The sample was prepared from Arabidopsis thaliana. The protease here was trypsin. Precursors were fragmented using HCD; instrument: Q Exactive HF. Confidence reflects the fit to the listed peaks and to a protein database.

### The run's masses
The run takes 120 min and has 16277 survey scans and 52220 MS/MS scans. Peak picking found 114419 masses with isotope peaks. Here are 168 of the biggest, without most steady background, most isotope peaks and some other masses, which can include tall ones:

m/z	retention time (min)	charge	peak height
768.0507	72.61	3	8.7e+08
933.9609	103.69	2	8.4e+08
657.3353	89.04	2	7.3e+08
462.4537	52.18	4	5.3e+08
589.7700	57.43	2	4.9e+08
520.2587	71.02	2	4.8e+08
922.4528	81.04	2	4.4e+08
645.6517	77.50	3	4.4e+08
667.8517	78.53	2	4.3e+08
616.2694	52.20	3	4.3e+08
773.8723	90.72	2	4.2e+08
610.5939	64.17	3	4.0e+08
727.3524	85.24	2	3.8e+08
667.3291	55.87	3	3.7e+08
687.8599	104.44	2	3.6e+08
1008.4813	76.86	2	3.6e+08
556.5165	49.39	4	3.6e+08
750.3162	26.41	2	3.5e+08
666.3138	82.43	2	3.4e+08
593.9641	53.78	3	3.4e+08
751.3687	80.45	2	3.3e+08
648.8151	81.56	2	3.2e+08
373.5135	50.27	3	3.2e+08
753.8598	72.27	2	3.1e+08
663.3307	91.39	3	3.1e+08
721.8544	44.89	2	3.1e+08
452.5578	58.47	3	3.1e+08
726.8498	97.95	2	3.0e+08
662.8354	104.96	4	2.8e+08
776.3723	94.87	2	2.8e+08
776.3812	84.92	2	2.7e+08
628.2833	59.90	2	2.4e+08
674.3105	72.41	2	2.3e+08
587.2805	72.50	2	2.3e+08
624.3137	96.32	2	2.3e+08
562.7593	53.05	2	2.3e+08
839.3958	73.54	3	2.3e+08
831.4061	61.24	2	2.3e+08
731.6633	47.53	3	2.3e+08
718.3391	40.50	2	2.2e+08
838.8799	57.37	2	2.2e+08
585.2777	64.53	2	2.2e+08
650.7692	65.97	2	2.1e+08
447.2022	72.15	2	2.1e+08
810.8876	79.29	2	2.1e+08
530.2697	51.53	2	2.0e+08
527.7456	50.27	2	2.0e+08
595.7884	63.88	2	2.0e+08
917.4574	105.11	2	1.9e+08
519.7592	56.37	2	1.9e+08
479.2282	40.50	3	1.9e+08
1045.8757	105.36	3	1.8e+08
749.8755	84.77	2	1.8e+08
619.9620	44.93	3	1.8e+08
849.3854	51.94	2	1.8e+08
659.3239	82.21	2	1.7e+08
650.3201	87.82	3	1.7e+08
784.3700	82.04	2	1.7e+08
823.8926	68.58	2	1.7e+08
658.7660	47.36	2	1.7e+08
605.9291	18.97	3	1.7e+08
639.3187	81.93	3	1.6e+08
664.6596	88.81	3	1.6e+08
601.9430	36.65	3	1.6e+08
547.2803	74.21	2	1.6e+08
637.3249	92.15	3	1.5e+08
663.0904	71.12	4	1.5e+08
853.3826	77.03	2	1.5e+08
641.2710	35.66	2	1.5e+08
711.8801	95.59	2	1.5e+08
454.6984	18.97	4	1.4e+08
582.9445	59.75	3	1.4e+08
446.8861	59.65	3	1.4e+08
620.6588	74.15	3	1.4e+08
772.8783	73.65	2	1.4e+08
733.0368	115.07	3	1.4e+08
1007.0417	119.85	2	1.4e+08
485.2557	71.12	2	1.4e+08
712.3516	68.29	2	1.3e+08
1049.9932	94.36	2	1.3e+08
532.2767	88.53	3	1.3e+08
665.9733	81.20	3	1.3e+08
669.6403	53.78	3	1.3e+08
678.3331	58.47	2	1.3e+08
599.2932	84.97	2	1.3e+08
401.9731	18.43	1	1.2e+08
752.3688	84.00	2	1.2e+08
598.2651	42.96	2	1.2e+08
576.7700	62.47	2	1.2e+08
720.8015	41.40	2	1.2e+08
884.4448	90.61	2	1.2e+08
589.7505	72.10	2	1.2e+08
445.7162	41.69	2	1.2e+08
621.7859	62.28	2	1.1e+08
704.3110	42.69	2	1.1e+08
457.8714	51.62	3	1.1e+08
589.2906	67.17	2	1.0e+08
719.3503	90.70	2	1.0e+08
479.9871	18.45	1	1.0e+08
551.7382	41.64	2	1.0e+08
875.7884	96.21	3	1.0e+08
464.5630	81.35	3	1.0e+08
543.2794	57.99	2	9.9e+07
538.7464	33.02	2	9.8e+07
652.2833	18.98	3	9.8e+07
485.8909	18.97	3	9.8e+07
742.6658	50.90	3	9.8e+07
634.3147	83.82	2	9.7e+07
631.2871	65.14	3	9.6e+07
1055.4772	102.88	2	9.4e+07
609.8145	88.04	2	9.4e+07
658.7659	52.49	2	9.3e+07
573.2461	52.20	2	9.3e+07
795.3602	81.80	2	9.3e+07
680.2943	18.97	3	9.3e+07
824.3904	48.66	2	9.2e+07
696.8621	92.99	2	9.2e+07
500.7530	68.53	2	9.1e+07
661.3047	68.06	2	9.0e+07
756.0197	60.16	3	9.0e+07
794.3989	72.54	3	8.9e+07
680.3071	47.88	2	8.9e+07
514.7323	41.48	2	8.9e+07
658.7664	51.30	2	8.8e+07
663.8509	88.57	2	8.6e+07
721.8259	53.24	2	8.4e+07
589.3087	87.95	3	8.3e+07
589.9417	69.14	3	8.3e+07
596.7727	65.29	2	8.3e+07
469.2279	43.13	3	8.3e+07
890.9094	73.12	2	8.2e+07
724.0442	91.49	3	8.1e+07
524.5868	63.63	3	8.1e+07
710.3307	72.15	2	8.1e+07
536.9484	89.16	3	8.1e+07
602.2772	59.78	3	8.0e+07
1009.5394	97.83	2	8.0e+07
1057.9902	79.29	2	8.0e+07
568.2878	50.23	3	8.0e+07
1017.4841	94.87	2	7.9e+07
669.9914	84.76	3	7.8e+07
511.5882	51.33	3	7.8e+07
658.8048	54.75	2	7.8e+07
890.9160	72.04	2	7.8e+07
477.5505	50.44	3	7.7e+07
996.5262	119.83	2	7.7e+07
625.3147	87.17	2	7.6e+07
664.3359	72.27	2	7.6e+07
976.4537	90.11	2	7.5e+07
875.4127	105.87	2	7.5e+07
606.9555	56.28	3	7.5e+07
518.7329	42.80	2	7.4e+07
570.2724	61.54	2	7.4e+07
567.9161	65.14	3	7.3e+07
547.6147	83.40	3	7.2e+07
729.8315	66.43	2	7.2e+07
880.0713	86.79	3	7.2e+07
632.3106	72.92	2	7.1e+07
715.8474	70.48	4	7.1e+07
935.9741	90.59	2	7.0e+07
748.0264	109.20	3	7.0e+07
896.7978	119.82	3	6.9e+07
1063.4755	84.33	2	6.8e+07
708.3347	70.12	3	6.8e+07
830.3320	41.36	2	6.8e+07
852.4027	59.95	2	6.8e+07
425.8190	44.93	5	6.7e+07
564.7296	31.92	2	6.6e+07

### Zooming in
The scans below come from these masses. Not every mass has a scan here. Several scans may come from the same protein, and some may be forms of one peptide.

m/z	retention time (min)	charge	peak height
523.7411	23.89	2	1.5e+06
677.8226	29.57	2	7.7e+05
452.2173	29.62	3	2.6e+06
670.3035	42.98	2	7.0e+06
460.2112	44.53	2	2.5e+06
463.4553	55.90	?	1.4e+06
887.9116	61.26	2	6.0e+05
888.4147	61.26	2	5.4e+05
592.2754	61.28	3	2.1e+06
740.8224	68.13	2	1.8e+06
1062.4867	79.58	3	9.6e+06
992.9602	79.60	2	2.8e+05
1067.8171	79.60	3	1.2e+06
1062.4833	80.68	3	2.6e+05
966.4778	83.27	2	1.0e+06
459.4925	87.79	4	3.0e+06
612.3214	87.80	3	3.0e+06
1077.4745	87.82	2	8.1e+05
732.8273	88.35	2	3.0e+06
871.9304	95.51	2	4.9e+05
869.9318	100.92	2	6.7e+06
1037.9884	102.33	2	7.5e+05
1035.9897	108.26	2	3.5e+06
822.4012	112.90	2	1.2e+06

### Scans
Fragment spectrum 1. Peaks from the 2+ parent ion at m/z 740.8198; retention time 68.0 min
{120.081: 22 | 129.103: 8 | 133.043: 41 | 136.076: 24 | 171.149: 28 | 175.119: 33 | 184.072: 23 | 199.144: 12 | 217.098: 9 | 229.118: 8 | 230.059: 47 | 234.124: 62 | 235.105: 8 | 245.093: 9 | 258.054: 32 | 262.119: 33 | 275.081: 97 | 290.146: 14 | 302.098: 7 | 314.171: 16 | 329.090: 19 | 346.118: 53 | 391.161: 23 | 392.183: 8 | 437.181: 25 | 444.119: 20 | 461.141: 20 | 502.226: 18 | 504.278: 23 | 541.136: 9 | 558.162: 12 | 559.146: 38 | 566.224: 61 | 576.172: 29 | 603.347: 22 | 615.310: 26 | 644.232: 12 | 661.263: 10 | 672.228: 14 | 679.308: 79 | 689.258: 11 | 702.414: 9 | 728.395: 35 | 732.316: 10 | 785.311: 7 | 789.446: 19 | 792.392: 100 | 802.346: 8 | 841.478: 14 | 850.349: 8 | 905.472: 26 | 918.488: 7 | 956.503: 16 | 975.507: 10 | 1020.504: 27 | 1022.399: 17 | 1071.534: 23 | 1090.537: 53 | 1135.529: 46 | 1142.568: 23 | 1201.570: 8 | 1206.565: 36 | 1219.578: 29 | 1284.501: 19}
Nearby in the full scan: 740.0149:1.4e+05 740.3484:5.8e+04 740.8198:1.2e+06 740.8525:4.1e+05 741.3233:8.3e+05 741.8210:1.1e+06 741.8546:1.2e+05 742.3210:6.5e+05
Ranked matches:
1. C(+57.02)NADDILLEM(+15.99)DR (90%)
Labelled peaks:
m/z 133.04: a1
m/z 175.12: y1
m/z 229.12: internal DI
m/z 258.05: b2-NH3
m/z 275.08: b2
m/z 290.15: y2
m/z 302.10: internal ADD
m/z 329.09: b3-NH3
m/z 346.12: b3
m/z 437.18: y3
m/z 444.12: b4-NH3
m/z 461.14: b4
m/z 502.23: y4-CH4SO
m/z 558.16: b5-H2O
m/z 559.15: b5-NH3
m/z 566.22: y4
m/z 576.17: b5
m/z 615.31: y5-CH4SO
m/z 661.26: a6
m/z 672.23: b6-NH3
m/z 679.31: y5
m/z 689.26: b6
m/z 728.40: y6-CH4SO
m/z 732.32: p-NH3 2+
m/z 785.31: b7-NH3
m/z 792.39: y6
m/z 802.35: b7
m/z 841.48: y7-CH4SO
m/z 905.47: y7
m/z 956.50: y8-CH4SO
m/z 1020.50: y8
m/z 1071.53: y9-CH4SO
m/z 1135.53: y9
m/z 1142.57: y10-CH4SO
m/z 1206.57: y10

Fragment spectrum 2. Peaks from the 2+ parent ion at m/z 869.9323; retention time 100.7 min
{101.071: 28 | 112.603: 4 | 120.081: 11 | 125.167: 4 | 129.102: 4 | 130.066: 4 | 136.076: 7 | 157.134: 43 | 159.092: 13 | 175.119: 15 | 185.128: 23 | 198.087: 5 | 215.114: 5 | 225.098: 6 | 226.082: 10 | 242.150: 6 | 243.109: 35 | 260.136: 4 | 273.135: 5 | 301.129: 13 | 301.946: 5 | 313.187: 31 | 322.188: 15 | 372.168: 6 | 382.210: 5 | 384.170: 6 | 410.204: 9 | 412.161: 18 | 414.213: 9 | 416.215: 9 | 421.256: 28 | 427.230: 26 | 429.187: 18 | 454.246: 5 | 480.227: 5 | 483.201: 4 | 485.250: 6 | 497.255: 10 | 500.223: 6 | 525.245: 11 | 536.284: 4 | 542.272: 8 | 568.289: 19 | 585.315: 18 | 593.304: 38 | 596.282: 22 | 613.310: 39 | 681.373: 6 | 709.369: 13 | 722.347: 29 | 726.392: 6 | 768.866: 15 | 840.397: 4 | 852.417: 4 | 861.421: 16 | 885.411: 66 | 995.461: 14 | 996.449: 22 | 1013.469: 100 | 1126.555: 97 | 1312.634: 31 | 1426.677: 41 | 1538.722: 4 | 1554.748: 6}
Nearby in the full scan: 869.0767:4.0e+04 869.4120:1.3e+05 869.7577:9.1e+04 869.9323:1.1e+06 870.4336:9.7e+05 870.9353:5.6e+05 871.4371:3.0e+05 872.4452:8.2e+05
Ranked matches:
1. AIQNWIQYEGDVFR (99%)
Labelled peaks:
m/z 101.07: Imm-Q
m/z 120.08: Imm-F
m/z 136.08: Imm-Y
m/z 157.13: a2
m/z 159.09: Imm-W
m/z 175.12: y1
m/z 185.13: b2
m/z 215.11: internal QN-CO
m/z 242.15: internal IQ
m/z 243.11: internal QN
m/z 273.14: internal NW-CO
m/z 301.13: internal NW
m/z 313.19: b3
m/z 322.19: y2
m/z 410.20: b4-NH3
m/z 414.21: internal NWI
m/z 421.26: y3
m/z 427.23: b4
m/z 429.19: internal QNW
m/z 536.28: y4
m/z 542.27: internal IQNW
m/z 585.32: a5
m/z 593.30: y5
m/z 596.28: b5-NH3
m/z 613.31: b5
m/z 709.37: b6-NH3
m/z 722.35: y6
m/z 726.39: b6
m/z 768.87: y12-H2O 2+
m/z 861.42: p-NH3 2+
m/z 885.41: y7
m/z 995.46: y8-H2O
m/z 996.45: y8-NH3
m/z 1013.47: y8
m/z 1126.56: y9
m/z 1312.63: y10
m/z 1426.68: y11
m/z 1554.75: y12

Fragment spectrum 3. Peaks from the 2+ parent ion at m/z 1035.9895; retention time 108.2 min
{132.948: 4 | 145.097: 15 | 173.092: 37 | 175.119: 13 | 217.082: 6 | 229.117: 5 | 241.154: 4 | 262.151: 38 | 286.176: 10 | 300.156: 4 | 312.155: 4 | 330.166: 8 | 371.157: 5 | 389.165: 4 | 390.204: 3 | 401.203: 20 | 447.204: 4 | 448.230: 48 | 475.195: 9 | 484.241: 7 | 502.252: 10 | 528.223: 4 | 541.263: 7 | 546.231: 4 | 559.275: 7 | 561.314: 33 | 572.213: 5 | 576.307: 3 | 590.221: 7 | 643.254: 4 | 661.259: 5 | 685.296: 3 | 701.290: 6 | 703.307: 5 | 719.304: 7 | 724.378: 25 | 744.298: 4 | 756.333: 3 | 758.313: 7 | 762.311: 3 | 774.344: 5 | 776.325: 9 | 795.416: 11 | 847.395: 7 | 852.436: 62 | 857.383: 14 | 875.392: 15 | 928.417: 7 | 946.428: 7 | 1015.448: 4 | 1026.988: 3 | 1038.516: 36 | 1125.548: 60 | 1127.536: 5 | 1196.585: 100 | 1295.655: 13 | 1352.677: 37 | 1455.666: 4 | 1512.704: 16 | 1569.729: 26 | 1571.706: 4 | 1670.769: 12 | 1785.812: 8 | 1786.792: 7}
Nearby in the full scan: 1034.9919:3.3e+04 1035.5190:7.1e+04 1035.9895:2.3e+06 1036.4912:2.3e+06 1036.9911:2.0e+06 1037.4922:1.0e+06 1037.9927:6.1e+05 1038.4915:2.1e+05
Ranked matches:
1. TALDTGC(+57.02)GVASWGAYLWSR (99%)
Labelled peaks:
m/z 145.10: a2
m/z 173.09: b2
m/z 175.12: y1
m/z 217.08: internal DT
m/z 229.12: internal LD
m/z 262.15: y2
m/z 286.18: b3
m/z 300.16: internal ALD
m/z 312.16: internal LDT-H2O
m/z 330.17: internal LDT
m/z 401.20: b4
m/z 448.23: y3
m/z 484.24: b5-H2O
m/z 502.25: b5
m/z 541.26: b6-H2O
m/z 559.28: b6
m/z 561.31: y4
m/z 701.29: b7-H2O
m/z 719.30: b7
m/z 724.38: y5
m/z 758.31: b8-H2O
m/z 776.33: b8
m/z 795.42: y6
m/z 847.40: a9
m/z 852.44: y7
m/z 857.38: b9-H2O
m/z 875.39: b9
m/z 928.42: b10-H2O
m/z 946.43: b10
m/z 1015.45: b11-H2O
m/z 1026.99: p-H2O 2+
m/z 1038.52: y8
m/z 1125.55: y9
m/z 1196.59: y10
m/z 1295.66: y11
m/z 1352.68: y12
m/z 1512.70: y13
m/z 1569.73: y14
m/z 1670.77: y15
m/z 1785.81: y16

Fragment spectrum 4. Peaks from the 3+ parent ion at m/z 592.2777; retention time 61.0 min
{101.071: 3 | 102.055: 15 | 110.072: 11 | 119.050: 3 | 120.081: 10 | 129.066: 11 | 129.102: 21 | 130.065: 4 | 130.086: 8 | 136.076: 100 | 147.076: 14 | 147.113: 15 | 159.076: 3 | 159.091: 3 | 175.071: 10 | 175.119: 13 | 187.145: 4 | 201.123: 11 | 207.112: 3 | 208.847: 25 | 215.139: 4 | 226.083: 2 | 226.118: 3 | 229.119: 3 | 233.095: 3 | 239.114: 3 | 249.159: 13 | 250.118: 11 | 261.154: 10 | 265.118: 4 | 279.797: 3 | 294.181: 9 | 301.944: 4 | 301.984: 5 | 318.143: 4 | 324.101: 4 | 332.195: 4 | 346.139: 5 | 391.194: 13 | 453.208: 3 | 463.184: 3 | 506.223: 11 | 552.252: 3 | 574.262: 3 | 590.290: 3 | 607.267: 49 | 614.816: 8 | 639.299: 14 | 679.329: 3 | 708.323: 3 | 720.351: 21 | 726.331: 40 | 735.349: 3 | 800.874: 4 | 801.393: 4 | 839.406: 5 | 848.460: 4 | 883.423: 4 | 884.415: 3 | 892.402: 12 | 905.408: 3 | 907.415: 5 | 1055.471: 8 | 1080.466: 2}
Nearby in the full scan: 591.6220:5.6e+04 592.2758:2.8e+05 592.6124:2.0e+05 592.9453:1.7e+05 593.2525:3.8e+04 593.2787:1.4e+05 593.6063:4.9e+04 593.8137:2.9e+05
Ranked matches:
1. SSNEEGWHQIQFAGGK (90%)
Labelled peaks:
m/z 101.07: Imm-Q
m/z 102.06: Imm-E
m/z 110.07: Imm-H
m/z 120.08: Imm-F
m/z 129.10: y1-H2O
m/z 130.09: y1-NH3
m/z 147.08: a2
m/z 147.11: y1
m/z 159.09: Imm-W
m/z 175.07: b2
m/z 261.15: y3
m/z 332.20: y4
m/z 590.29: y6-NH3
m/z 614.82: y11 2+
m/z 679.33: y12 2+
m/z 735.35: y13-NH3 2+
m/z 800.87: y14 2+
m/z 848.46: y8

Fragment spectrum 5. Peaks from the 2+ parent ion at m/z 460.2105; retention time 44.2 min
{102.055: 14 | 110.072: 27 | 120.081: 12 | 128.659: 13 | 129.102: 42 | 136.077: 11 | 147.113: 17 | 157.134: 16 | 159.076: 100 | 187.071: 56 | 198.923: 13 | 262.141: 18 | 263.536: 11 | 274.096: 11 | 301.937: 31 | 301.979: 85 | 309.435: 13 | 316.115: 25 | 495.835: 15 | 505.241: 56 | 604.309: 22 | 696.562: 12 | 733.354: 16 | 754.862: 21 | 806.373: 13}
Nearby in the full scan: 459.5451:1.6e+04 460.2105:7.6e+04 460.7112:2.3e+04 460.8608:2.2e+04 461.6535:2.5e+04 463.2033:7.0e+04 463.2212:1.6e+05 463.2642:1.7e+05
Ranked matches:
1. DAEVGWDK (99%)
Labelled peaks:
m/z 102.06: Imm-E
m/z 129.10: y1-H2O
m/z 147.11: y1
m/z 159.08: a2
m/z 187.07: b2
m/z 262.14: y2
m/z 316.12: b3
m/z 505.24: y4
m/z 604.31: y5
m/z 733.35: y6

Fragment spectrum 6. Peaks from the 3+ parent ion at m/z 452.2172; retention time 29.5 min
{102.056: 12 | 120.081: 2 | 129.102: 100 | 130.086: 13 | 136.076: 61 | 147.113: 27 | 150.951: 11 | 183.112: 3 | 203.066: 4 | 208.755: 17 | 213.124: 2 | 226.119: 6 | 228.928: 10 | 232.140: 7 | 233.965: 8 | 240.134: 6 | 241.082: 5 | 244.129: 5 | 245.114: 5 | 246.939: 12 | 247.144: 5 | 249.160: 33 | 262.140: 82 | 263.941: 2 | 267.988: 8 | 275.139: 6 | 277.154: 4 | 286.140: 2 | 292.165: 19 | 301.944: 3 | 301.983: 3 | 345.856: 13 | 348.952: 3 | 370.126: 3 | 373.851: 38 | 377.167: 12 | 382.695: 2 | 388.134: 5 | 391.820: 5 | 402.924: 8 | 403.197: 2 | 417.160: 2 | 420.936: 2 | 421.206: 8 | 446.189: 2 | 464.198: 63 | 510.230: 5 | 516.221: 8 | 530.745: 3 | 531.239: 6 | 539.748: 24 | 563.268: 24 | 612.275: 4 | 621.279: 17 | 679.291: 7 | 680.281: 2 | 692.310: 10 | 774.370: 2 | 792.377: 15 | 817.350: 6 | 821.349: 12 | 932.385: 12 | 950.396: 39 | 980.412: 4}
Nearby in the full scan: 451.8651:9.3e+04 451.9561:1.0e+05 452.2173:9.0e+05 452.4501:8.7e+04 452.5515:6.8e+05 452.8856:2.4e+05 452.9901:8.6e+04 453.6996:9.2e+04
Ranked matches:
1. LYKEEEVSDDK (99%)
Labelled peaks:
m/z 102.06: Imm-E
m/z 129.10: y1-H2O
m/z 130.09: y1-NH3
m/z 136.08: Imm-Y
m/z 147.11: y1
m/z 203.07: internal SD
m/z 244.13: y2-H2O
m/z 245.11: y2-NH3
m/z 249.16: a2
m/z 262.14: y2
m/z 277.15: b2
m/z 292.17: internal YK
m/z 370.13: internal EEE-H2O
m/z 377.17: y3
m/z 388.13: internal EEE
m/z 403.20: internal YKE-H2O
m/z 417.16: internal VSDD
m/z 421.21: internal YKE
m/z 446.19: y4-H2O
m/z 464.20: y4
m/z 530.75: y9-H2O 2+
m/z 531.24: y9-NH3 2+
m/z 539.75: y9 2+
m/z 563.27: y5
m/z 612.28: y10-H2O 2+
m/z 621.28: y10 2+
m/z 692.31: y6
m/z 774.37: b6-H2O
m/z 792.38: b6
m/z 821.35: y7
m/z 932.39: y8-H2O
m/z 950.40: y8

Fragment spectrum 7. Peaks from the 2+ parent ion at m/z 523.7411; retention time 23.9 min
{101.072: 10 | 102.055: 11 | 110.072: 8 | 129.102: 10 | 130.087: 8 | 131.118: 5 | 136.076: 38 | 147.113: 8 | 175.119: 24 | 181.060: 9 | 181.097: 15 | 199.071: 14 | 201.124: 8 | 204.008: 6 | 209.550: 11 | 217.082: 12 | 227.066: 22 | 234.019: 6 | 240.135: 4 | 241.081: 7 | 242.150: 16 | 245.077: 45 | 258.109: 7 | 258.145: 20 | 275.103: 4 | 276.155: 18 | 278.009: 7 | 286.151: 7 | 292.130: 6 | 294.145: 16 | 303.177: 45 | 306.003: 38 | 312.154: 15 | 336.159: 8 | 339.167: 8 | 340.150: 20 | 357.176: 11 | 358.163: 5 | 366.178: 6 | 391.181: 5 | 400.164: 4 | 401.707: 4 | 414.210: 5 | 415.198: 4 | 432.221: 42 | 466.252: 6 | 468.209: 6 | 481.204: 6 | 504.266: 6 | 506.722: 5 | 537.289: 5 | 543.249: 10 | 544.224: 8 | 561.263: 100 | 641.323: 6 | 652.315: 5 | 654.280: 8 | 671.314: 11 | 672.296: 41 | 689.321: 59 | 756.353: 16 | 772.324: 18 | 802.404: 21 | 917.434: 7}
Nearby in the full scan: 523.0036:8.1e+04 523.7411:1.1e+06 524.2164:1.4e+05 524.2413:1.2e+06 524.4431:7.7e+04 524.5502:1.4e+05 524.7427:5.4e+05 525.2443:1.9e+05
Ranked matches:
1. EDLQEEQR (99%)
Labelled peaks:
m/z 101.07: Imm-Q
m/z 102.06: a1
m/z 175.12: y1
m/z 217.08: a2
m/z 227.07: b2-H2O
m/z 242.15: internal LQ
m/z 245.08: b2
m/z 258.11: internal QE
m/z 286.15: y2-NH3
m/z 303.18: y2
m/z 336.16: y5-H2O 2+
m/z 340.15: b3-H2O
m/z 357.18: internal DLQ
m/z 358.16: b3
m/z 401.71: y6 2+
m/z 414.21: y3-H2O
m/z 415.20: y3-NH3
m/z 432.22: y3
m/z 468.21: b4-H2O
m/z 543.25: y4-H2O
m/z 561.26: y4
m/z 671.31: y5-H2O
m/z 672.30: y5-NH3
m/z 689.32: y5
m/z 802.40: y6
m/z 917.43: y7
Likely also present: YQDHIDEK (2+), giving y1 147.11, y2 276.16, b2 292.13, y3 391.18, y4 504.27, y5 641.32, y6 756.35, b6 772.32

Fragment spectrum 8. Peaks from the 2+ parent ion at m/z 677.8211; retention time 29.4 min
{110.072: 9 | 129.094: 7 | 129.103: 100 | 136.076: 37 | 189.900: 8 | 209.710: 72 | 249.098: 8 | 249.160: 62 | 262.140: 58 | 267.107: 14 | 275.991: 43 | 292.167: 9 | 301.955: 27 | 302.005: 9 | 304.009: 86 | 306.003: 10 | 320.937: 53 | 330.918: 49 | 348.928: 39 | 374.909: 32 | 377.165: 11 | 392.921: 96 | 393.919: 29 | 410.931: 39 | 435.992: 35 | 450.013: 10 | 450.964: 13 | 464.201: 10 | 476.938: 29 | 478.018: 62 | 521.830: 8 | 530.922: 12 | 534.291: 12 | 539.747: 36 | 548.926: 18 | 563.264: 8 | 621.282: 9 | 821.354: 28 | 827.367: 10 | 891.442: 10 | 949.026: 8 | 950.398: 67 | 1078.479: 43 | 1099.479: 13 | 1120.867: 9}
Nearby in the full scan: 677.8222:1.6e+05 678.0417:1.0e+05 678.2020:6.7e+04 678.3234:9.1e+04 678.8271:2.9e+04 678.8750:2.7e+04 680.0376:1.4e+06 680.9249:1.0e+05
The same neutral mass as scan 6, in a different charge state and at about the same time. Shared peaks include scan 6's y2, y3, y4, y5, y7, y8, y9 2+ and y10 2+.
Ranked matches:
1. LYKEEEVSDDK (99%)
Labelled peaks:
m/z 129.10: y1-H2O
m/z 136.08: Imm-Y
m/z 249.16: a2
m/z 262.14: y2
m/z 377.17: y3
m/z 464.20: y4
m/z 534.29: b4
m/z 539.75: y9 2+
m/z 563.26: y5
m/z 621.28: y10 2+
m/z 821.35: y7
m/z 891.44: b7
m/z 950.40: y8
m/z 1078.48: y9

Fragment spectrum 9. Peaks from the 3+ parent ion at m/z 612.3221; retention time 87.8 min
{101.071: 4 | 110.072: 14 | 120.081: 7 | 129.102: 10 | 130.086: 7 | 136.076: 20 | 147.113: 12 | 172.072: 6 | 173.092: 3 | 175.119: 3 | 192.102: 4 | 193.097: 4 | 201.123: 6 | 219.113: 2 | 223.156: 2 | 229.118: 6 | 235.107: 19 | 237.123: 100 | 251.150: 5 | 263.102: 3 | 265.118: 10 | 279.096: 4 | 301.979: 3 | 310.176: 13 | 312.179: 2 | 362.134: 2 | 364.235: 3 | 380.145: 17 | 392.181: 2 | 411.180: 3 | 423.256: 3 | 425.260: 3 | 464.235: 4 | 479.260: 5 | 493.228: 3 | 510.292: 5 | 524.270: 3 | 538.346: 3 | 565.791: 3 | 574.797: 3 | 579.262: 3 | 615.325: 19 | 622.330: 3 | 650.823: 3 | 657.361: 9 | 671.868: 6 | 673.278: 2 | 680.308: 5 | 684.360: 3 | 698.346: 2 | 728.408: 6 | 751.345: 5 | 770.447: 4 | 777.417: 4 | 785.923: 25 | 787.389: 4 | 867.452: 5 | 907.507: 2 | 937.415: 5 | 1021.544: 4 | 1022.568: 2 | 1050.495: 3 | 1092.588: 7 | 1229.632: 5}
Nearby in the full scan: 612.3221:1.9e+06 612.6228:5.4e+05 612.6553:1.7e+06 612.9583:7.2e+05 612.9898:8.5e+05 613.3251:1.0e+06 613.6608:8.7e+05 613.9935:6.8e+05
Ranked matches:
1. TYDLIHANHLFSLYK (99%)
Labelled peaks:
m/z 110.07: Imm-H
m/z 120.08: Imm-F
m/z 129.10: y1-H2O
m/z 130.09: y1-NH3
m/z 136.08: Imm-Y
m/z 147.11: y1
m/z 201.12: internal SL
m/z 223.16: internal IH-CO
m/z 229.12: internal DL
m/z 235.11: internal FS
m/z 237.12: a2
m/z 251.15: internal IH
m/z 265.12: b2
m/z 279.10: internal YD
m/z 310.18: y2
m/z 362.13: b3-H2O
m/z 364.24: internal LIH
m/z 380.15: b3
m/z 392.18: internal YDL
m/z 423.26: y3
m/z 479.26: internal DLIH
m/z 493.23: b4
m/z 510.29: y4
m/z 615.33: y10 2+
m/z 657.36: y5
m/z 671.87: y11 2+
m/z 728.41: y12 2+
m/z 770.45: y6
m/z 777.42: y13-NH3 2+
m/z 785.92: y13 2+
m/z 867.45: y14 2+
m/z 907.51: y7
m/z 1021.54: y8
m/z 1092.59: y9
m/z 1229.63: y10

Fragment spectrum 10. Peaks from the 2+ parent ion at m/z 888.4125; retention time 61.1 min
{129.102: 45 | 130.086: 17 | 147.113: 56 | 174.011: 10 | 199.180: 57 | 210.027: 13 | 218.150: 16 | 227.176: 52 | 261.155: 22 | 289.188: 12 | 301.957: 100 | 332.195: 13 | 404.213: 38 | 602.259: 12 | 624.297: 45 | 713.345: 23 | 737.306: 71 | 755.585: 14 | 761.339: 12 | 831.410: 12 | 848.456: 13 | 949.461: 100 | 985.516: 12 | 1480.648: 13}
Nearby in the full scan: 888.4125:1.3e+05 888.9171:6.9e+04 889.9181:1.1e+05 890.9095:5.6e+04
Ranked matches:
1. SSNEEGWHQIQFAGGK picked at isotope +1 (90%)
Labelled peaks:
m/z 129.10: y1-H2O
m/z 130.09: y1-NH3
m/z 147.11: y1
m/z 261.16: y3
m/z 332.20: y4
m/z 848.46: y8
m/z 985.52: y9

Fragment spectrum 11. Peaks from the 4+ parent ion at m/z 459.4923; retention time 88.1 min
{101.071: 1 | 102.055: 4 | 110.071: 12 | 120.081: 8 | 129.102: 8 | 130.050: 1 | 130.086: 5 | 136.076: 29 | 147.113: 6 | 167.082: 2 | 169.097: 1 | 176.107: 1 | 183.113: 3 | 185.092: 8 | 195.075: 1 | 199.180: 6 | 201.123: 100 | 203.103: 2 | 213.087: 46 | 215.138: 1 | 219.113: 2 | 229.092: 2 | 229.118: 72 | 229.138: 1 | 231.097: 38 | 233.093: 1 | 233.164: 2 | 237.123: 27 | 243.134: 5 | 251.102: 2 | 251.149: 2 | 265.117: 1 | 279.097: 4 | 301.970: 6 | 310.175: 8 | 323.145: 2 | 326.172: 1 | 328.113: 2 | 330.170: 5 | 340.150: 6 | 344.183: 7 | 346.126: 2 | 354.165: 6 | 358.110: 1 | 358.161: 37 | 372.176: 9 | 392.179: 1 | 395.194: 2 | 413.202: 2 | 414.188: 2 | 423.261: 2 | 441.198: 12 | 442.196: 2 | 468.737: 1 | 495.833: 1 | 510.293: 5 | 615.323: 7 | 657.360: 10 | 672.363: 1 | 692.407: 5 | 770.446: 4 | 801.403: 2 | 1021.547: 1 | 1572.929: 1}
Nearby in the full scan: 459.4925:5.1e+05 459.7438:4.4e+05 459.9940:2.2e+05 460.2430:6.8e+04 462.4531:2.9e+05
Same neutral mass as scan 9, at another charge and at about the same time. Shared peaks include that scan's y1, y2, y3, y4, y5, y6, y8 and y10 2+.
Ranked matches:
1. TYDLIHANHLFSLYK (99%)
Labelled peaks:
m/z 110.07: Imm-H
m/z 120.08: Imm-F
m/z 129.10: y1-H2O
m/z 130.09: y1-NH3
m/z 136.08: Imm-Y
m/z 147.11: y1
m/z 237.12: a2
m/z 265.12: b2
m/z 310.18: y2
m/z 323.15: internal HAN
m/z 392.18: internal YDL
m/z 423.26: y3
m/z 510.29: y4
m/z 615.32: y10 2+
m/z 657.36: y5
m/z 770.45: y6
m/z 1021.55: y8

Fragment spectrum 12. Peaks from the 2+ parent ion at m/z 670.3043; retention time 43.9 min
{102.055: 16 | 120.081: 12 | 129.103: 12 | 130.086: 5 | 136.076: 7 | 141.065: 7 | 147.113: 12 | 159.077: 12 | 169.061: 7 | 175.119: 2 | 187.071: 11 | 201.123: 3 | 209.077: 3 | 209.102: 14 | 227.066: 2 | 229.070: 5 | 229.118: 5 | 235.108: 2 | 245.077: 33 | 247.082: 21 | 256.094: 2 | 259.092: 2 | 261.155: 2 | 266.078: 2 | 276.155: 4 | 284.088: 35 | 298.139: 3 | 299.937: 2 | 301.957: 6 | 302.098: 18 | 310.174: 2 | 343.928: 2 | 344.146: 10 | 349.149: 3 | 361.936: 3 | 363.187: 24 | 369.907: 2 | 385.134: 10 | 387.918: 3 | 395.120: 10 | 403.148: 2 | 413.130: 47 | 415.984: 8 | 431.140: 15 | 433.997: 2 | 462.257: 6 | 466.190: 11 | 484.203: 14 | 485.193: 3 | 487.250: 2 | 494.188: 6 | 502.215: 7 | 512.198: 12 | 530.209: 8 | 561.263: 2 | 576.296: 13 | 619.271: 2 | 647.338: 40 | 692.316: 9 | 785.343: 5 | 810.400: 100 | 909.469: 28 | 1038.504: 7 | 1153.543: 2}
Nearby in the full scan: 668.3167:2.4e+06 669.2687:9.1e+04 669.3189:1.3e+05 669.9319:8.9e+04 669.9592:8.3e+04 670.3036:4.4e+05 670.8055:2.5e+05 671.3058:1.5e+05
Ranked matches:
1. EGDEVYANVSEK (99%)
Labelled peaks:
m/z 102.06: a1
m/z 129.10: y1-H2O
m/z 130.09: y1-NH3
m/z 136.08: Imm-Y
m/z 147.11: y1
m/z 159.08: a2
m/z 169.06: b2-H2O
m/z 187.07: b2
m/z 201.12: internal EV-CO
m/z 227.07: internal DE-H2O
m/z 229.12: internal EV
m/z 235.11: internal YA
m/z 245.08: internal DE
m/z 276.16: y2
m/z 284.09: b3-H2O
m/z 302.10: b3
m/z 344.15: internal DEV
m/z 349.15: internal YAN
m/z 363.19: y3
m/z 403.15: a4
m/z 413.13: b4-H2O
m/z 431.14: b4
m/z 462.26: y4
m/z 502.22: a5
m/z 512.20: b5-H2O
m/z 530.21: b5
m/z 576.30: y5
m/z 647.34: y6
m/z 810.40: y7
m/z 909.47: y8
m/z 1038.50: y9
m/z 1153.54: y10

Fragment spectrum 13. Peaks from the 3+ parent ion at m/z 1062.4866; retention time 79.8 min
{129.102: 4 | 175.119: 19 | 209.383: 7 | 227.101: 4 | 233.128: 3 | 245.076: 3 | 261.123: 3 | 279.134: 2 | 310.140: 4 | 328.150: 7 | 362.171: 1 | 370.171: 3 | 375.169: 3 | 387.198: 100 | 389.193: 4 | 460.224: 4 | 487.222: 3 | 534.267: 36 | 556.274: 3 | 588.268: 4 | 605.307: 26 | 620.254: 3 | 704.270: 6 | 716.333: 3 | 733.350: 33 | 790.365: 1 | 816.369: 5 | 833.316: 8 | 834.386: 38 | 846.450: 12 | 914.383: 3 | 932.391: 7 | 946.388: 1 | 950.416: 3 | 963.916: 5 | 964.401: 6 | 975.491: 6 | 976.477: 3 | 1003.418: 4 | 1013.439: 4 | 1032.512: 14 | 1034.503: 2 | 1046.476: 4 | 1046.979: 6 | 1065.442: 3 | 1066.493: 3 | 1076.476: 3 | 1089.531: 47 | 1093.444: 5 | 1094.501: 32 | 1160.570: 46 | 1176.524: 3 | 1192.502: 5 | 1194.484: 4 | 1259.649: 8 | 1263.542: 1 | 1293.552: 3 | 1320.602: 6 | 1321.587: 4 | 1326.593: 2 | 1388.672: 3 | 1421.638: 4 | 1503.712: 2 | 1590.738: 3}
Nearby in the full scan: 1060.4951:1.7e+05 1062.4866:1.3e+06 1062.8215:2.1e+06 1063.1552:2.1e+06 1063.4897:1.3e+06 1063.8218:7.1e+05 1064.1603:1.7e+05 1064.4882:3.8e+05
Ranked matches:
1. KMEAC(+57.02)ITPYPETSSSDEVAGGELQAFPDR (99%)
Labelled peaks:
m/z 175.12: y1
m/z 227.10: internal PE
m/z 233.13: internal PY-CO
m/z 245.08: internal DE
m/z 261.12: internal PY
m/z 310.14: internal PET-H2O
m/z 328.15: internal PET
m/z 362.17: internal TPY
m/z 370.17: y3-NH3
m/z 375.17: internal C(+57.02)IT
m/z 387.20: y3
m/z 460.22: b4
m/z 487.22: internal PYPE
m/z 534.27: y4
m/z 588.27: internal PYPET
m/z 605.31: y5
m/z 620.25: b5
m/z 716.33: y6-NH3
m/z 816.37: b7-H2O
m/z 834.39: b7
m/z 846.45: y7
m/z 963.92: b17 2+
m/z 975.49: y8
m/z 1013.44: b18 2+
m/z 1032.51: y9
m/z 1046.48: y20 2+
m/z 1046.98: y20 2+ isotope
m/z 1089.53: y10
m/z 1094.50: b9
m/z 1160.57: y11
m/z 1176.52: y22 2+
m/z 1259.65: y12
m/z 1320.60: b11
m/z 1326.59: b25 2+
m/z 1388.67: y13
m/z 1421.64: b12
m/z 1503.71: y14
m/z 1590.74: y15

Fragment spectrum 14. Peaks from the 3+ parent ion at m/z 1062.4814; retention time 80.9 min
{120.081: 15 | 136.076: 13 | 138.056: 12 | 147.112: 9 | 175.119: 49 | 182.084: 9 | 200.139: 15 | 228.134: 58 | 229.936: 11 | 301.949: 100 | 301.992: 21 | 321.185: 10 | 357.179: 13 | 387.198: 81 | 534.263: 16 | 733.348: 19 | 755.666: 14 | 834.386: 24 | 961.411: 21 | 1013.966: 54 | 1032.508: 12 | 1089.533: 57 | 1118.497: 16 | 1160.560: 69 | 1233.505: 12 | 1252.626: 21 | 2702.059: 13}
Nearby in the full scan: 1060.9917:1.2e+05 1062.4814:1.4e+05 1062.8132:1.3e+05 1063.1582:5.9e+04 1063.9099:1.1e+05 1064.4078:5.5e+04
The same precursor as scan 13. Shared peaks include scan 13's b7, y1, y3, y4, y9, y10 and y11.
Ranked matches:
1. KMEAC(+57.02)ITPYPETSSSDEVAGGELQAFPDR (90%)
Labelled peaks:
m/z 120.08: Imm-F
m/z 136.08: Imm-Y
m/z 175.12: y1
m/z 228.13: internal VAG
m/z 357.18: internal EVAG
m/z 387.20: y3
m/z 534.26: y4
m/z 733.35: b6
m/z 834.39: b7
m/z 1032.51: y9
m/z 1089.53: y10
m/z 1160.56: y11

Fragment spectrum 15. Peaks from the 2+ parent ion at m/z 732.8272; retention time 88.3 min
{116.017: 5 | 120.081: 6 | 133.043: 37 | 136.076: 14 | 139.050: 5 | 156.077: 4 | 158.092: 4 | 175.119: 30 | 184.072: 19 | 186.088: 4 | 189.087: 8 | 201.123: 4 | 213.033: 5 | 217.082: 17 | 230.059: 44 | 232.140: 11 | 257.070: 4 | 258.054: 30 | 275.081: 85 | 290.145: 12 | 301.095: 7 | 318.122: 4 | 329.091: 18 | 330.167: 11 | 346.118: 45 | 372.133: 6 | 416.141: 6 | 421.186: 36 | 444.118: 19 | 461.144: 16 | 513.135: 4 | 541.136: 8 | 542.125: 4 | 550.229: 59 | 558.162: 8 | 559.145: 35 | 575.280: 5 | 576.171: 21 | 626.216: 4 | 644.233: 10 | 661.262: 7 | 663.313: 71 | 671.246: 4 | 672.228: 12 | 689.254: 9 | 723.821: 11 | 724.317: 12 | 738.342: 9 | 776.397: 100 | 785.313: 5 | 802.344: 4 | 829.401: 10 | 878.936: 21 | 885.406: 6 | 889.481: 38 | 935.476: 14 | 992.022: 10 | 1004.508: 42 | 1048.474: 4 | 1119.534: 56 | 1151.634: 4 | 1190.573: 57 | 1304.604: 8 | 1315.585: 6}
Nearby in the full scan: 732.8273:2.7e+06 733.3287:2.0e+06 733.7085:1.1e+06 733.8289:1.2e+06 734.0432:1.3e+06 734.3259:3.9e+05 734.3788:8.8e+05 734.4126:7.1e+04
Compared with scan 1, this peptide measures about 15.99 Da lighter. Shared peaks include that scan's b2, b3, b4, b5, b6, b7, y1 and y2. Moved by the same mass: scan 1's y3 to 421.19, y4 to 550.23, y5 to 663.31, y6 to 776.40, y7 to 889.48.
Ranked matches:
1. C(+57.02)NADDILLEMDR (99%)
Labelled peaks:
m/z 133.04: a1
m/z 158.09: y1-NH3
m/z 175.12: y1
m/z 186.09: internal NA
m/z 257.07: b2-H2O
m/z 258.05: b2-NH3
m/z 275.08: b2
m/z 290.15: y2
m/z 318.12: a3
m/z 329.09: b3-NH3
m/z 346.12: b3
m/z 416.14: internal NADD
m/z 421.19: y3
m/z 444.12: b4-NH3
m/z 461.14: b4
m/z 550.23: y4
m/z 558.16: b5-H2O
m/z 559.15: b5-NH3
m/z 576.17: b5
m/z 661.26: a6
m/z 663.31: y5
m/z 671.25: b6-H2O
m/z 672.23: b6-NH3
m/z 689.25: b6
m/z 723.82: p-H2O 2+
m/z 724.32: p-NH3 2+
m/z 776.40: y6
m/z 785.31: b7-NH3
m/z 802.34: b7
m/z 889.48: y7
m/z 1004.51: y8
m/z 1119.53: y9
m/z 1190.57: y10
m/z 1304.60: y11
Likely also present: SELIVGRPEAVYFYEVDGR (3+), giving b2 217.08, y2 232.14, b3 330.17, y5 575.28, y6 738.34, y7 885.41, y8 1048.47, b11 1151.63

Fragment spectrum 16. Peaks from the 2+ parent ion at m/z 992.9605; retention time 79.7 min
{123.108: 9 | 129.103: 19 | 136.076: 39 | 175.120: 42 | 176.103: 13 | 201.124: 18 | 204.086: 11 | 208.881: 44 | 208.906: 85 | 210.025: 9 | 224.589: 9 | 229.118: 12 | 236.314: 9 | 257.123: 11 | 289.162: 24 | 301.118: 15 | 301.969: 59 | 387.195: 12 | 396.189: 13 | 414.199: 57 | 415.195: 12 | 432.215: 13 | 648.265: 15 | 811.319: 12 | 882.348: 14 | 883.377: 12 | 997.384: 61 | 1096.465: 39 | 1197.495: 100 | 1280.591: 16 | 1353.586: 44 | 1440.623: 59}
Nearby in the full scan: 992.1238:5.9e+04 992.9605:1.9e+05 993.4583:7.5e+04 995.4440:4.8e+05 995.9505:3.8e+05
Ranked matches:
1. ISSGSISGVTVDAYEDDNR (99%)
Labelled peaks:
m/z 136.08: Imm-Y
m/z 175.12: y1
m/z 201.12: b2
m/z 289.16: y2
m/z 414.20: b5-H2O
m/z 432.22: b5
m/z 648.27: y5
m/z 811.32: y6
m/z 882.35: y7
m/z 997.38: y8
m/z 1096.47: y9
m/z 1197.50: y10
m/z 1353.59: y12
m/z 1440.62: y13

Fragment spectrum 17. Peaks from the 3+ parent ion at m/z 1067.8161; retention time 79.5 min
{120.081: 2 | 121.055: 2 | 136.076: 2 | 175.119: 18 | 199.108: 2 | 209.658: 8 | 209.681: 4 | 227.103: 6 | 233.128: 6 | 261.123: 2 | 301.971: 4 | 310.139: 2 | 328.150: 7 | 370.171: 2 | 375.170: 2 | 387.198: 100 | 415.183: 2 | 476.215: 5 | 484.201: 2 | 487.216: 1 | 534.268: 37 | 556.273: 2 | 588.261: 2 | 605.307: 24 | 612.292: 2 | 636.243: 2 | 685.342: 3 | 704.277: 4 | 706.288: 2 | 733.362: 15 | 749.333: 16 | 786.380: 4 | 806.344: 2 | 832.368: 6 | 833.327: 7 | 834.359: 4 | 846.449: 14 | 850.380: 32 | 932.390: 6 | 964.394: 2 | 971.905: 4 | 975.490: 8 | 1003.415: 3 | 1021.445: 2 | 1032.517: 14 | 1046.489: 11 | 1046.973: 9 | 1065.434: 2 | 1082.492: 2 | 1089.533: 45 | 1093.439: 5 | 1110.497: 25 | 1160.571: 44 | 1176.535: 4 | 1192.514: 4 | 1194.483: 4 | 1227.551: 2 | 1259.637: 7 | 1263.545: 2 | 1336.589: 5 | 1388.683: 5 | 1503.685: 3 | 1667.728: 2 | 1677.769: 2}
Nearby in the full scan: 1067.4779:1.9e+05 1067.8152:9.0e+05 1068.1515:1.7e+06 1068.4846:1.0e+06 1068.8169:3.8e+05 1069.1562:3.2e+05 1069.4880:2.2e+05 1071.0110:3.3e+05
Relative to scan 13, the neutral mass is about 15.99 Da heavier. The peaks in common include that scan's y7, y8, y9, y10, y11, y12, y13 and y22 2+. Moved by the same mass: scan 13's b4 to 476.22, b5 to 636.24, b7 to 850.38, b9 to 1110.50, b11 to 1336.59.
Ranked matches:
1. KM(+15.99)EAC(+57.02)ITPYPETSSSDEVAGGELQAFPDR (99%)
Labelled peaks:
m/z 120.08: Imm-F
m/z 136.08: Imm-Y
m/z 175.12: y1
m/z 199.11: internal TP
m/z 227.10: internal PE
m/z 233.13: internal PY-CO
m/z 261.12: internal PY
m/z 310.14: internal PET-H2O
m/z 328.15: internal PET
m/z 370.17: y3-NH3
m/z 375.17: b6 2+
m/z 387.20: y3
m/z 415.18: internal PETS
m/z 476.22: b4
m/z 487.22: internal PYPE
m/z 534.27: y4
m/z 605.31: y5
m/z 636.24: b5
m/z 733.36: y6
m/z 749.33: b6
m/z 786.38: b7-CH4SO
m/z 832.37: b7-H2O
m/z 846.45: y7
m/z 850.38: b7
m/z 971.91: b17 2+
m/z 975.49: y8
m/z 1021.45: b18 2+
m/z 1032.52: y9
m/z 1046.49: p-CH4SO 3+
m/z 1089.53: y10
m/z 1110.50: b9
m/z 1160.57: y11
m/z 1176.54: y22 2+
m/z 1259.64: y12
m/z 1336.59: b11
m/z 1388.68: y13
m/z 1677.77: y16

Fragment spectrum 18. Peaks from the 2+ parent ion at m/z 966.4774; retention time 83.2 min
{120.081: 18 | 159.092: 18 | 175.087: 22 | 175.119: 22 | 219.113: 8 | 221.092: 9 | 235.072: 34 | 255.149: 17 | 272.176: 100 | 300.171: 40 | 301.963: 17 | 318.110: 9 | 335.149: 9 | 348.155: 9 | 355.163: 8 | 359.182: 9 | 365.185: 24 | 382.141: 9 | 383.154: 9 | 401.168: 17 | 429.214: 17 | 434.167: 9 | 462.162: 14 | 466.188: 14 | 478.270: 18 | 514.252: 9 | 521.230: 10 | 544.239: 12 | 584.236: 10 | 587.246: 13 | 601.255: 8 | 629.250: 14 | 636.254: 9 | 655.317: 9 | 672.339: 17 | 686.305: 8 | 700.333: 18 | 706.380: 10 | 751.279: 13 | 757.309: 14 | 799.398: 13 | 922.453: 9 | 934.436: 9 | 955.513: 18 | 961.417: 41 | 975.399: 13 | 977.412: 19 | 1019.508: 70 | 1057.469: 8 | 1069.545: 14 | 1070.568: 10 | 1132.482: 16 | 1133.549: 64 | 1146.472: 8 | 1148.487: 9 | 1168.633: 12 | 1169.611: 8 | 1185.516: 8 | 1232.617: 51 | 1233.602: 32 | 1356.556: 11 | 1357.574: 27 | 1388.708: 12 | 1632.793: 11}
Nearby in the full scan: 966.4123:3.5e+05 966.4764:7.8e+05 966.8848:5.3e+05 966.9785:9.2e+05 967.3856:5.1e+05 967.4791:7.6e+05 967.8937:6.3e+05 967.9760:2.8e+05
Ranked matches:
1. WIEDGVVNPTDEVIM(+15.99)AK (99%)
Labelled peaks:
m/z 159.09: Imm-W
m/z 272.18: a2
m/z 300.17: b2
m/z 348.16: y3-NH3
m/z 365.19: y3
m/z 401.17: internal EDGV
m/z 429.21: b3
m/z 478.27: y4
m/z 544.24: b4
m/z 672.34: a6
m/z 700.33: b6
m/z 706.38: y6
m/z 799.40: b7
m/z 922.45: y8
m/z 955.51: y9-CH4SO
m/z 1019.51: y9
m/z 1133.55: y10
m/z 1232.62: y11
m/z 1388.71: y13
m/z 1632.79: y15

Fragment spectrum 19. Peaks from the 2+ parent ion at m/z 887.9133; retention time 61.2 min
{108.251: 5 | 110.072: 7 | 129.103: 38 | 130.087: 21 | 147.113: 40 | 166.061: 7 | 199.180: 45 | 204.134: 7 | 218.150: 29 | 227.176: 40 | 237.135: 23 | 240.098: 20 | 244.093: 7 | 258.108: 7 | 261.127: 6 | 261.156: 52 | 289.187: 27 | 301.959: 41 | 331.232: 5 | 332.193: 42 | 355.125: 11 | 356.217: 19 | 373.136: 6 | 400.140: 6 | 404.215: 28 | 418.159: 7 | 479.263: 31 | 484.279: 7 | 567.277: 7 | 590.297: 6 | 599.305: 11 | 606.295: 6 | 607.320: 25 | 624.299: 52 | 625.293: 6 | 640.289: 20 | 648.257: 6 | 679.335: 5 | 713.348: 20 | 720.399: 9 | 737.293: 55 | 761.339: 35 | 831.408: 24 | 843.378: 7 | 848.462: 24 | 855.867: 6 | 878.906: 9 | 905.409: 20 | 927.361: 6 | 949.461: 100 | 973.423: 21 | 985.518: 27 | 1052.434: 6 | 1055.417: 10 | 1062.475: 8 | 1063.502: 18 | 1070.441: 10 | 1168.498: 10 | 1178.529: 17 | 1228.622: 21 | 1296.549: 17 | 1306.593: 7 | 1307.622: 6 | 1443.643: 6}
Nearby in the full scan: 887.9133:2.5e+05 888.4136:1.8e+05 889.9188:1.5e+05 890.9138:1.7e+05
The same neutral mass as scan 4, in a different charge state and at about the same time. The peaks in common include that scan's y1, y3, y4, y8 and y12 2+.
Ranked matches:
1. SSNEEGWHQIQFAGGK (99%)
Labelled peaks:
m/z 110.07: Imm-H
m/z 129.10: y1-H2O
m/z 130.09: y1-NH3
m/z 147.11: y1
m/z 204.13: y2
m/z 261.16: y3
m/z 332.19: y4
m/z 355.13: internal NEE-H2O
m/z 373.14: internal NEE
m/z 400.14: b4-H2O
m/z 418.16: b4
m/z 479.26: y5
m/z 590.30: y6-NH3
m/z 606.30: y11-NH3 2+
m/z 607.32: y6
m/z 679.34: y12 2+
m/z 720.40: y7
m/z 848.46: y8
m/z 878.91: p-H2O 2+
m/z 927.36: b8
m/z 985.52: y9
m/z 1055.42: b9
m/z 1168.50: b10
m/z 1228.62: y11
m/z 1296.55: b11
m/z 1443.64: b12

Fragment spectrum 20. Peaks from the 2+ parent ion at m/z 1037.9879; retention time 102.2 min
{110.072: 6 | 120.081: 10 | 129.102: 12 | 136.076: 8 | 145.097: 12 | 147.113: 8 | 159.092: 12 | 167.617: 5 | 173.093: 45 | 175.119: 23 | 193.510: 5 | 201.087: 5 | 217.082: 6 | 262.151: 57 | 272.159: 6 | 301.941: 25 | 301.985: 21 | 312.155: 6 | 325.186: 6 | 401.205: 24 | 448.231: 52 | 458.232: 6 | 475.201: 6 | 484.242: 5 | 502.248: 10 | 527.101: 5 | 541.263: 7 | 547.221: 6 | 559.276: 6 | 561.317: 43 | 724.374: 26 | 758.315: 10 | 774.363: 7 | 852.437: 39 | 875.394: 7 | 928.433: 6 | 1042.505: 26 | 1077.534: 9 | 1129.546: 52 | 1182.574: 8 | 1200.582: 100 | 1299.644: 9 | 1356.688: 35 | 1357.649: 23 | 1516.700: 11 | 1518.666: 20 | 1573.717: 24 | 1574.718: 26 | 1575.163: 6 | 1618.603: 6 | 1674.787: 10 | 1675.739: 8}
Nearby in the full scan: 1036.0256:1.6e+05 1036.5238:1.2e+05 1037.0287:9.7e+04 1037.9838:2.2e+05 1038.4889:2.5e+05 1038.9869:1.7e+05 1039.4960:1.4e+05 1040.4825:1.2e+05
Compared with scan 3, this peptide measures about 4.00 Da heavier. Recurring here: scan 3's b6, b9, y1, y2, y3, y4, y5 and y7. Shifted by that mass: scan 3's y8 to 1042.51, y9 to 1129.55, y10 to 1200.58, y11 to 1299.64, y12 to 1356.69.
Ranked matches:
1. TALDTGC(+57.02)GVASW(+3.99)GAYLWSR (90%)
Labelled peaks:
m/z 136.08: Imm-Y
m/z 145.10: a2
m/z 159.09: Imm-W
m/z 173.09: b2
m/z 175.12: y1
m/z 217.08: internal DT
m/z 262.15: y2
m/z 401.21: b4
m/z 448.23: y3
m/z 484.24: b5-H2O
m/z 502.25: b5
m/z 541.26: b6-H2O
m/z 559.28: b6
m/z 561.32: y4
m/z 724.37: y5
m/z 758.32: b8-H2O
m/z 852.44: y7
m/z 875.39: b9
m/z 928.43: b10-H2O
m/z 1042.51: y8
m/z 1129.55: y9
m/z 1182.57: y10-H2O
m/z 1200.58: y10
m/z 1299.64: y11
m/z 1356.69: y12
m/z 1516.70: y13
m/z 1573.72: y14
m/z 1574.72: y14 isotope
m/z 1674.79: y15

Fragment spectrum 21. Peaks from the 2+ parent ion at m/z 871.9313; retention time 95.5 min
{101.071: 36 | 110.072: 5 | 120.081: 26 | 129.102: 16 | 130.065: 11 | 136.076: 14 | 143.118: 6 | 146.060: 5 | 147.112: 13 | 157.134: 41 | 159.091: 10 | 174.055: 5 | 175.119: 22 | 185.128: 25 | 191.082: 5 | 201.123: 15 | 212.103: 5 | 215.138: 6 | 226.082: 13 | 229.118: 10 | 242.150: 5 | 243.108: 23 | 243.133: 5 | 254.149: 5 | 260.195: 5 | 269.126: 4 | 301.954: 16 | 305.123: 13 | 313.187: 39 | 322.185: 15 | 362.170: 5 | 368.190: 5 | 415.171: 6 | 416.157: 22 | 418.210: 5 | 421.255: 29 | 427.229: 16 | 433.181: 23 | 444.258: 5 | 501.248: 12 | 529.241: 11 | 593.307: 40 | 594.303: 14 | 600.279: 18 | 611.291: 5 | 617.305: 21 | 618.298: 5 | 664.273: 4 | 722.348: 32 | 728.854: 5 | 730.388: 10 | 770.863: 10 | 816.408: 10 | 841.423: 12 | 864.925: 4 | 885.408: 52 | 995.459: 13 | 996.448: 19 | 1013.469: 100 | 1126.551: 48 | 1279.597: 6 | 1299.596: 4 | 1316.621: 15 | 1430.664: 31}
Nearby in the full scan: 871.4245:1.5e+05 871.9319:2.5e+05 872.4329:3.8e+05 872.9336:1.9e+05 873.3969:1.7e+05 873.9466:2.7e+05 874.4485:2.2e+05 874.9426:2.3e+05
Compared with scan 2, this peptide measures about 4.00 Da heavier. Recurring here: scan 2's y1, y2, y3, y5, y6, y7, y8 and y9. Moved by the same mass: scan 2's b5 to 617.31, b6 to 730.39, y10 to 1316.62, y11 to 1430.66.
Ranked matches:
1. AIQNW(+3.99)IQYEGDVFR (90%)
Labelled peaks:
m/z 101.07: Imm-Q
m/z 120.08: Imm-F
m/z 136.08: Imm-Y
m/z 157.13: a2
m/z 159.09: Imm-W
m/z 175.12: y1
m/z 185.13: b2
m/z 242.15: internal IQ
m/z 243.11: internal QN
m/z 305.12: internal NW(+3.99)
m/z 313.19: b3
m/z 322.19: y2
m/z 362.17: internal DVF
m/z 418.21: internal NW(+3.99)I
m/z 421.26: y3
m/z 427.23: b4
m/z 433.18: internal QNW(+3.99)
m/z 593.31: y5
m/z 600.28: b5-NH3
m/z 617.31: b5
m/z 722.35: y6
m/z 730.39: b6
m/z 770.86: y12-H2O 2+
m/z 841.42: b7-NH3
m/z 885.41: y7
m/z 995.46: y8-H2O
m/z 996.45: y8-NH3
m/z 1013.47: y8
m/z 1126.55: y9
m/z 1299.60: y10-NH3
m/z 1316.62: y10
m/z 1430.66: y11

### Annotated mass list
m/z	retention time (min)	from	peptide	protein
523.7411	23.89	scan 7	EDLQEEQR	At1g26850
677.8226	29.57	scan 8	LYKEEEVSDDK	Vacuolar membrane protease (Q0WVZ7)
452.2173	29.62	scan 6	LYKEEEVSDDK	Vacuolar membrane protease (Q0WVZ7)
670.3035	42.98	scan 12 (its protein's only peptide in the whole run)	EGDEVYANVSEK	AOR (rests on one peptide)
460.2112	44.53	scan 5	DAEVGWDK	Vacuolar membrane protease (Q0WVZ7)
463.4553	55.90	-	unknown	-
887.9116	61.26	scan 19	SSNEEGWHQIQFAGGK	Vacuolar membrane protease (Q0WVZ7)
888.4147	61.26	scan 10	SSNEEGWHQIQFAGGK picked at isotope +1	Vacuolar membrane protease (Q0WVZ7)
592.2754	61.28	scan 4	SSNEEGWHQIQFAGGK	Vacuolar membrane protease (Q0WVZ7)
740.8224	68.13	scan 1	C(+57.02)NADDILLEM(+15.99)DR	At1g26850
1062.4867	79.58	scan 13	KMEAC(+57.02)ITPYPETSSSDEVAGGELQAFPDR	At1g26850
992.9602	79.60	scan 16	ISSGSISGVTVDAYEDDNR	At1g26850
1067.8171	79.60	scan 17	KM(+15.99)EAC(+57.02)ITPYPETSSSDEVAGGELQAFPDR	At1g26850
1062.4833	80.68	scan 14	KMEAC(+57.02)ITPYPETSSSDEVAGGELQAFPDR	At1g26850
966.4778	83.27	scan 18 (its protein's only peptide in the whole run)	WIEDGVVNPTDEVIM(+15.99)AK	F12F1.25 (rests on one peptide)
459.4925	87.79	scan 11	TYDLIHANHLFSLYK	At1g26850
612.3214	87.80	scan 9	TYDLIHANHLFSLYK	At1g26850
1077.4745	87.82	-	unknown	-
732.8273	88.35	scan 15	C(+57.02)NADDILLEMDR	At1g26850
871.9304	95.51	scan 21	AIQNW(+3.99)IQYEGDVFR	At1g26850
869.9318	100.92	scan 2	AIQNWIQYEGDVFR	At1g26850
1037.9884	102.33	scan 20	TALDTGC(+57.02)GVASW(+3.99)GAYLWSR	At1g26850
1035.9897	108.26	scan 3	TALDTGC(+57.02)GVASWGAYLWSR	At1g26850
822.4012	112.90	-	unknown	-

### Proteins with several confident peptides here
- Scans 1, 2, 3, 7, 9, 11, 13, 14, 15, 16, 17, 20 and 21: 7 peptides of Probable methyltransferase PMT2 (At1g26850, B9DFI7). These scans cover residues 165-178, 210-228, 326-333, 389-417, 425-443, 526-540 and 543-554 of its 616 residues.
- Scans 4, 5, 6, 8, 10 and 19: 3 peptides of Vacuolar membrane protease (At5g20655, Q0WVZ7). These scans cover residues 751-758, 822-837 and 847-857 of its 910 residues.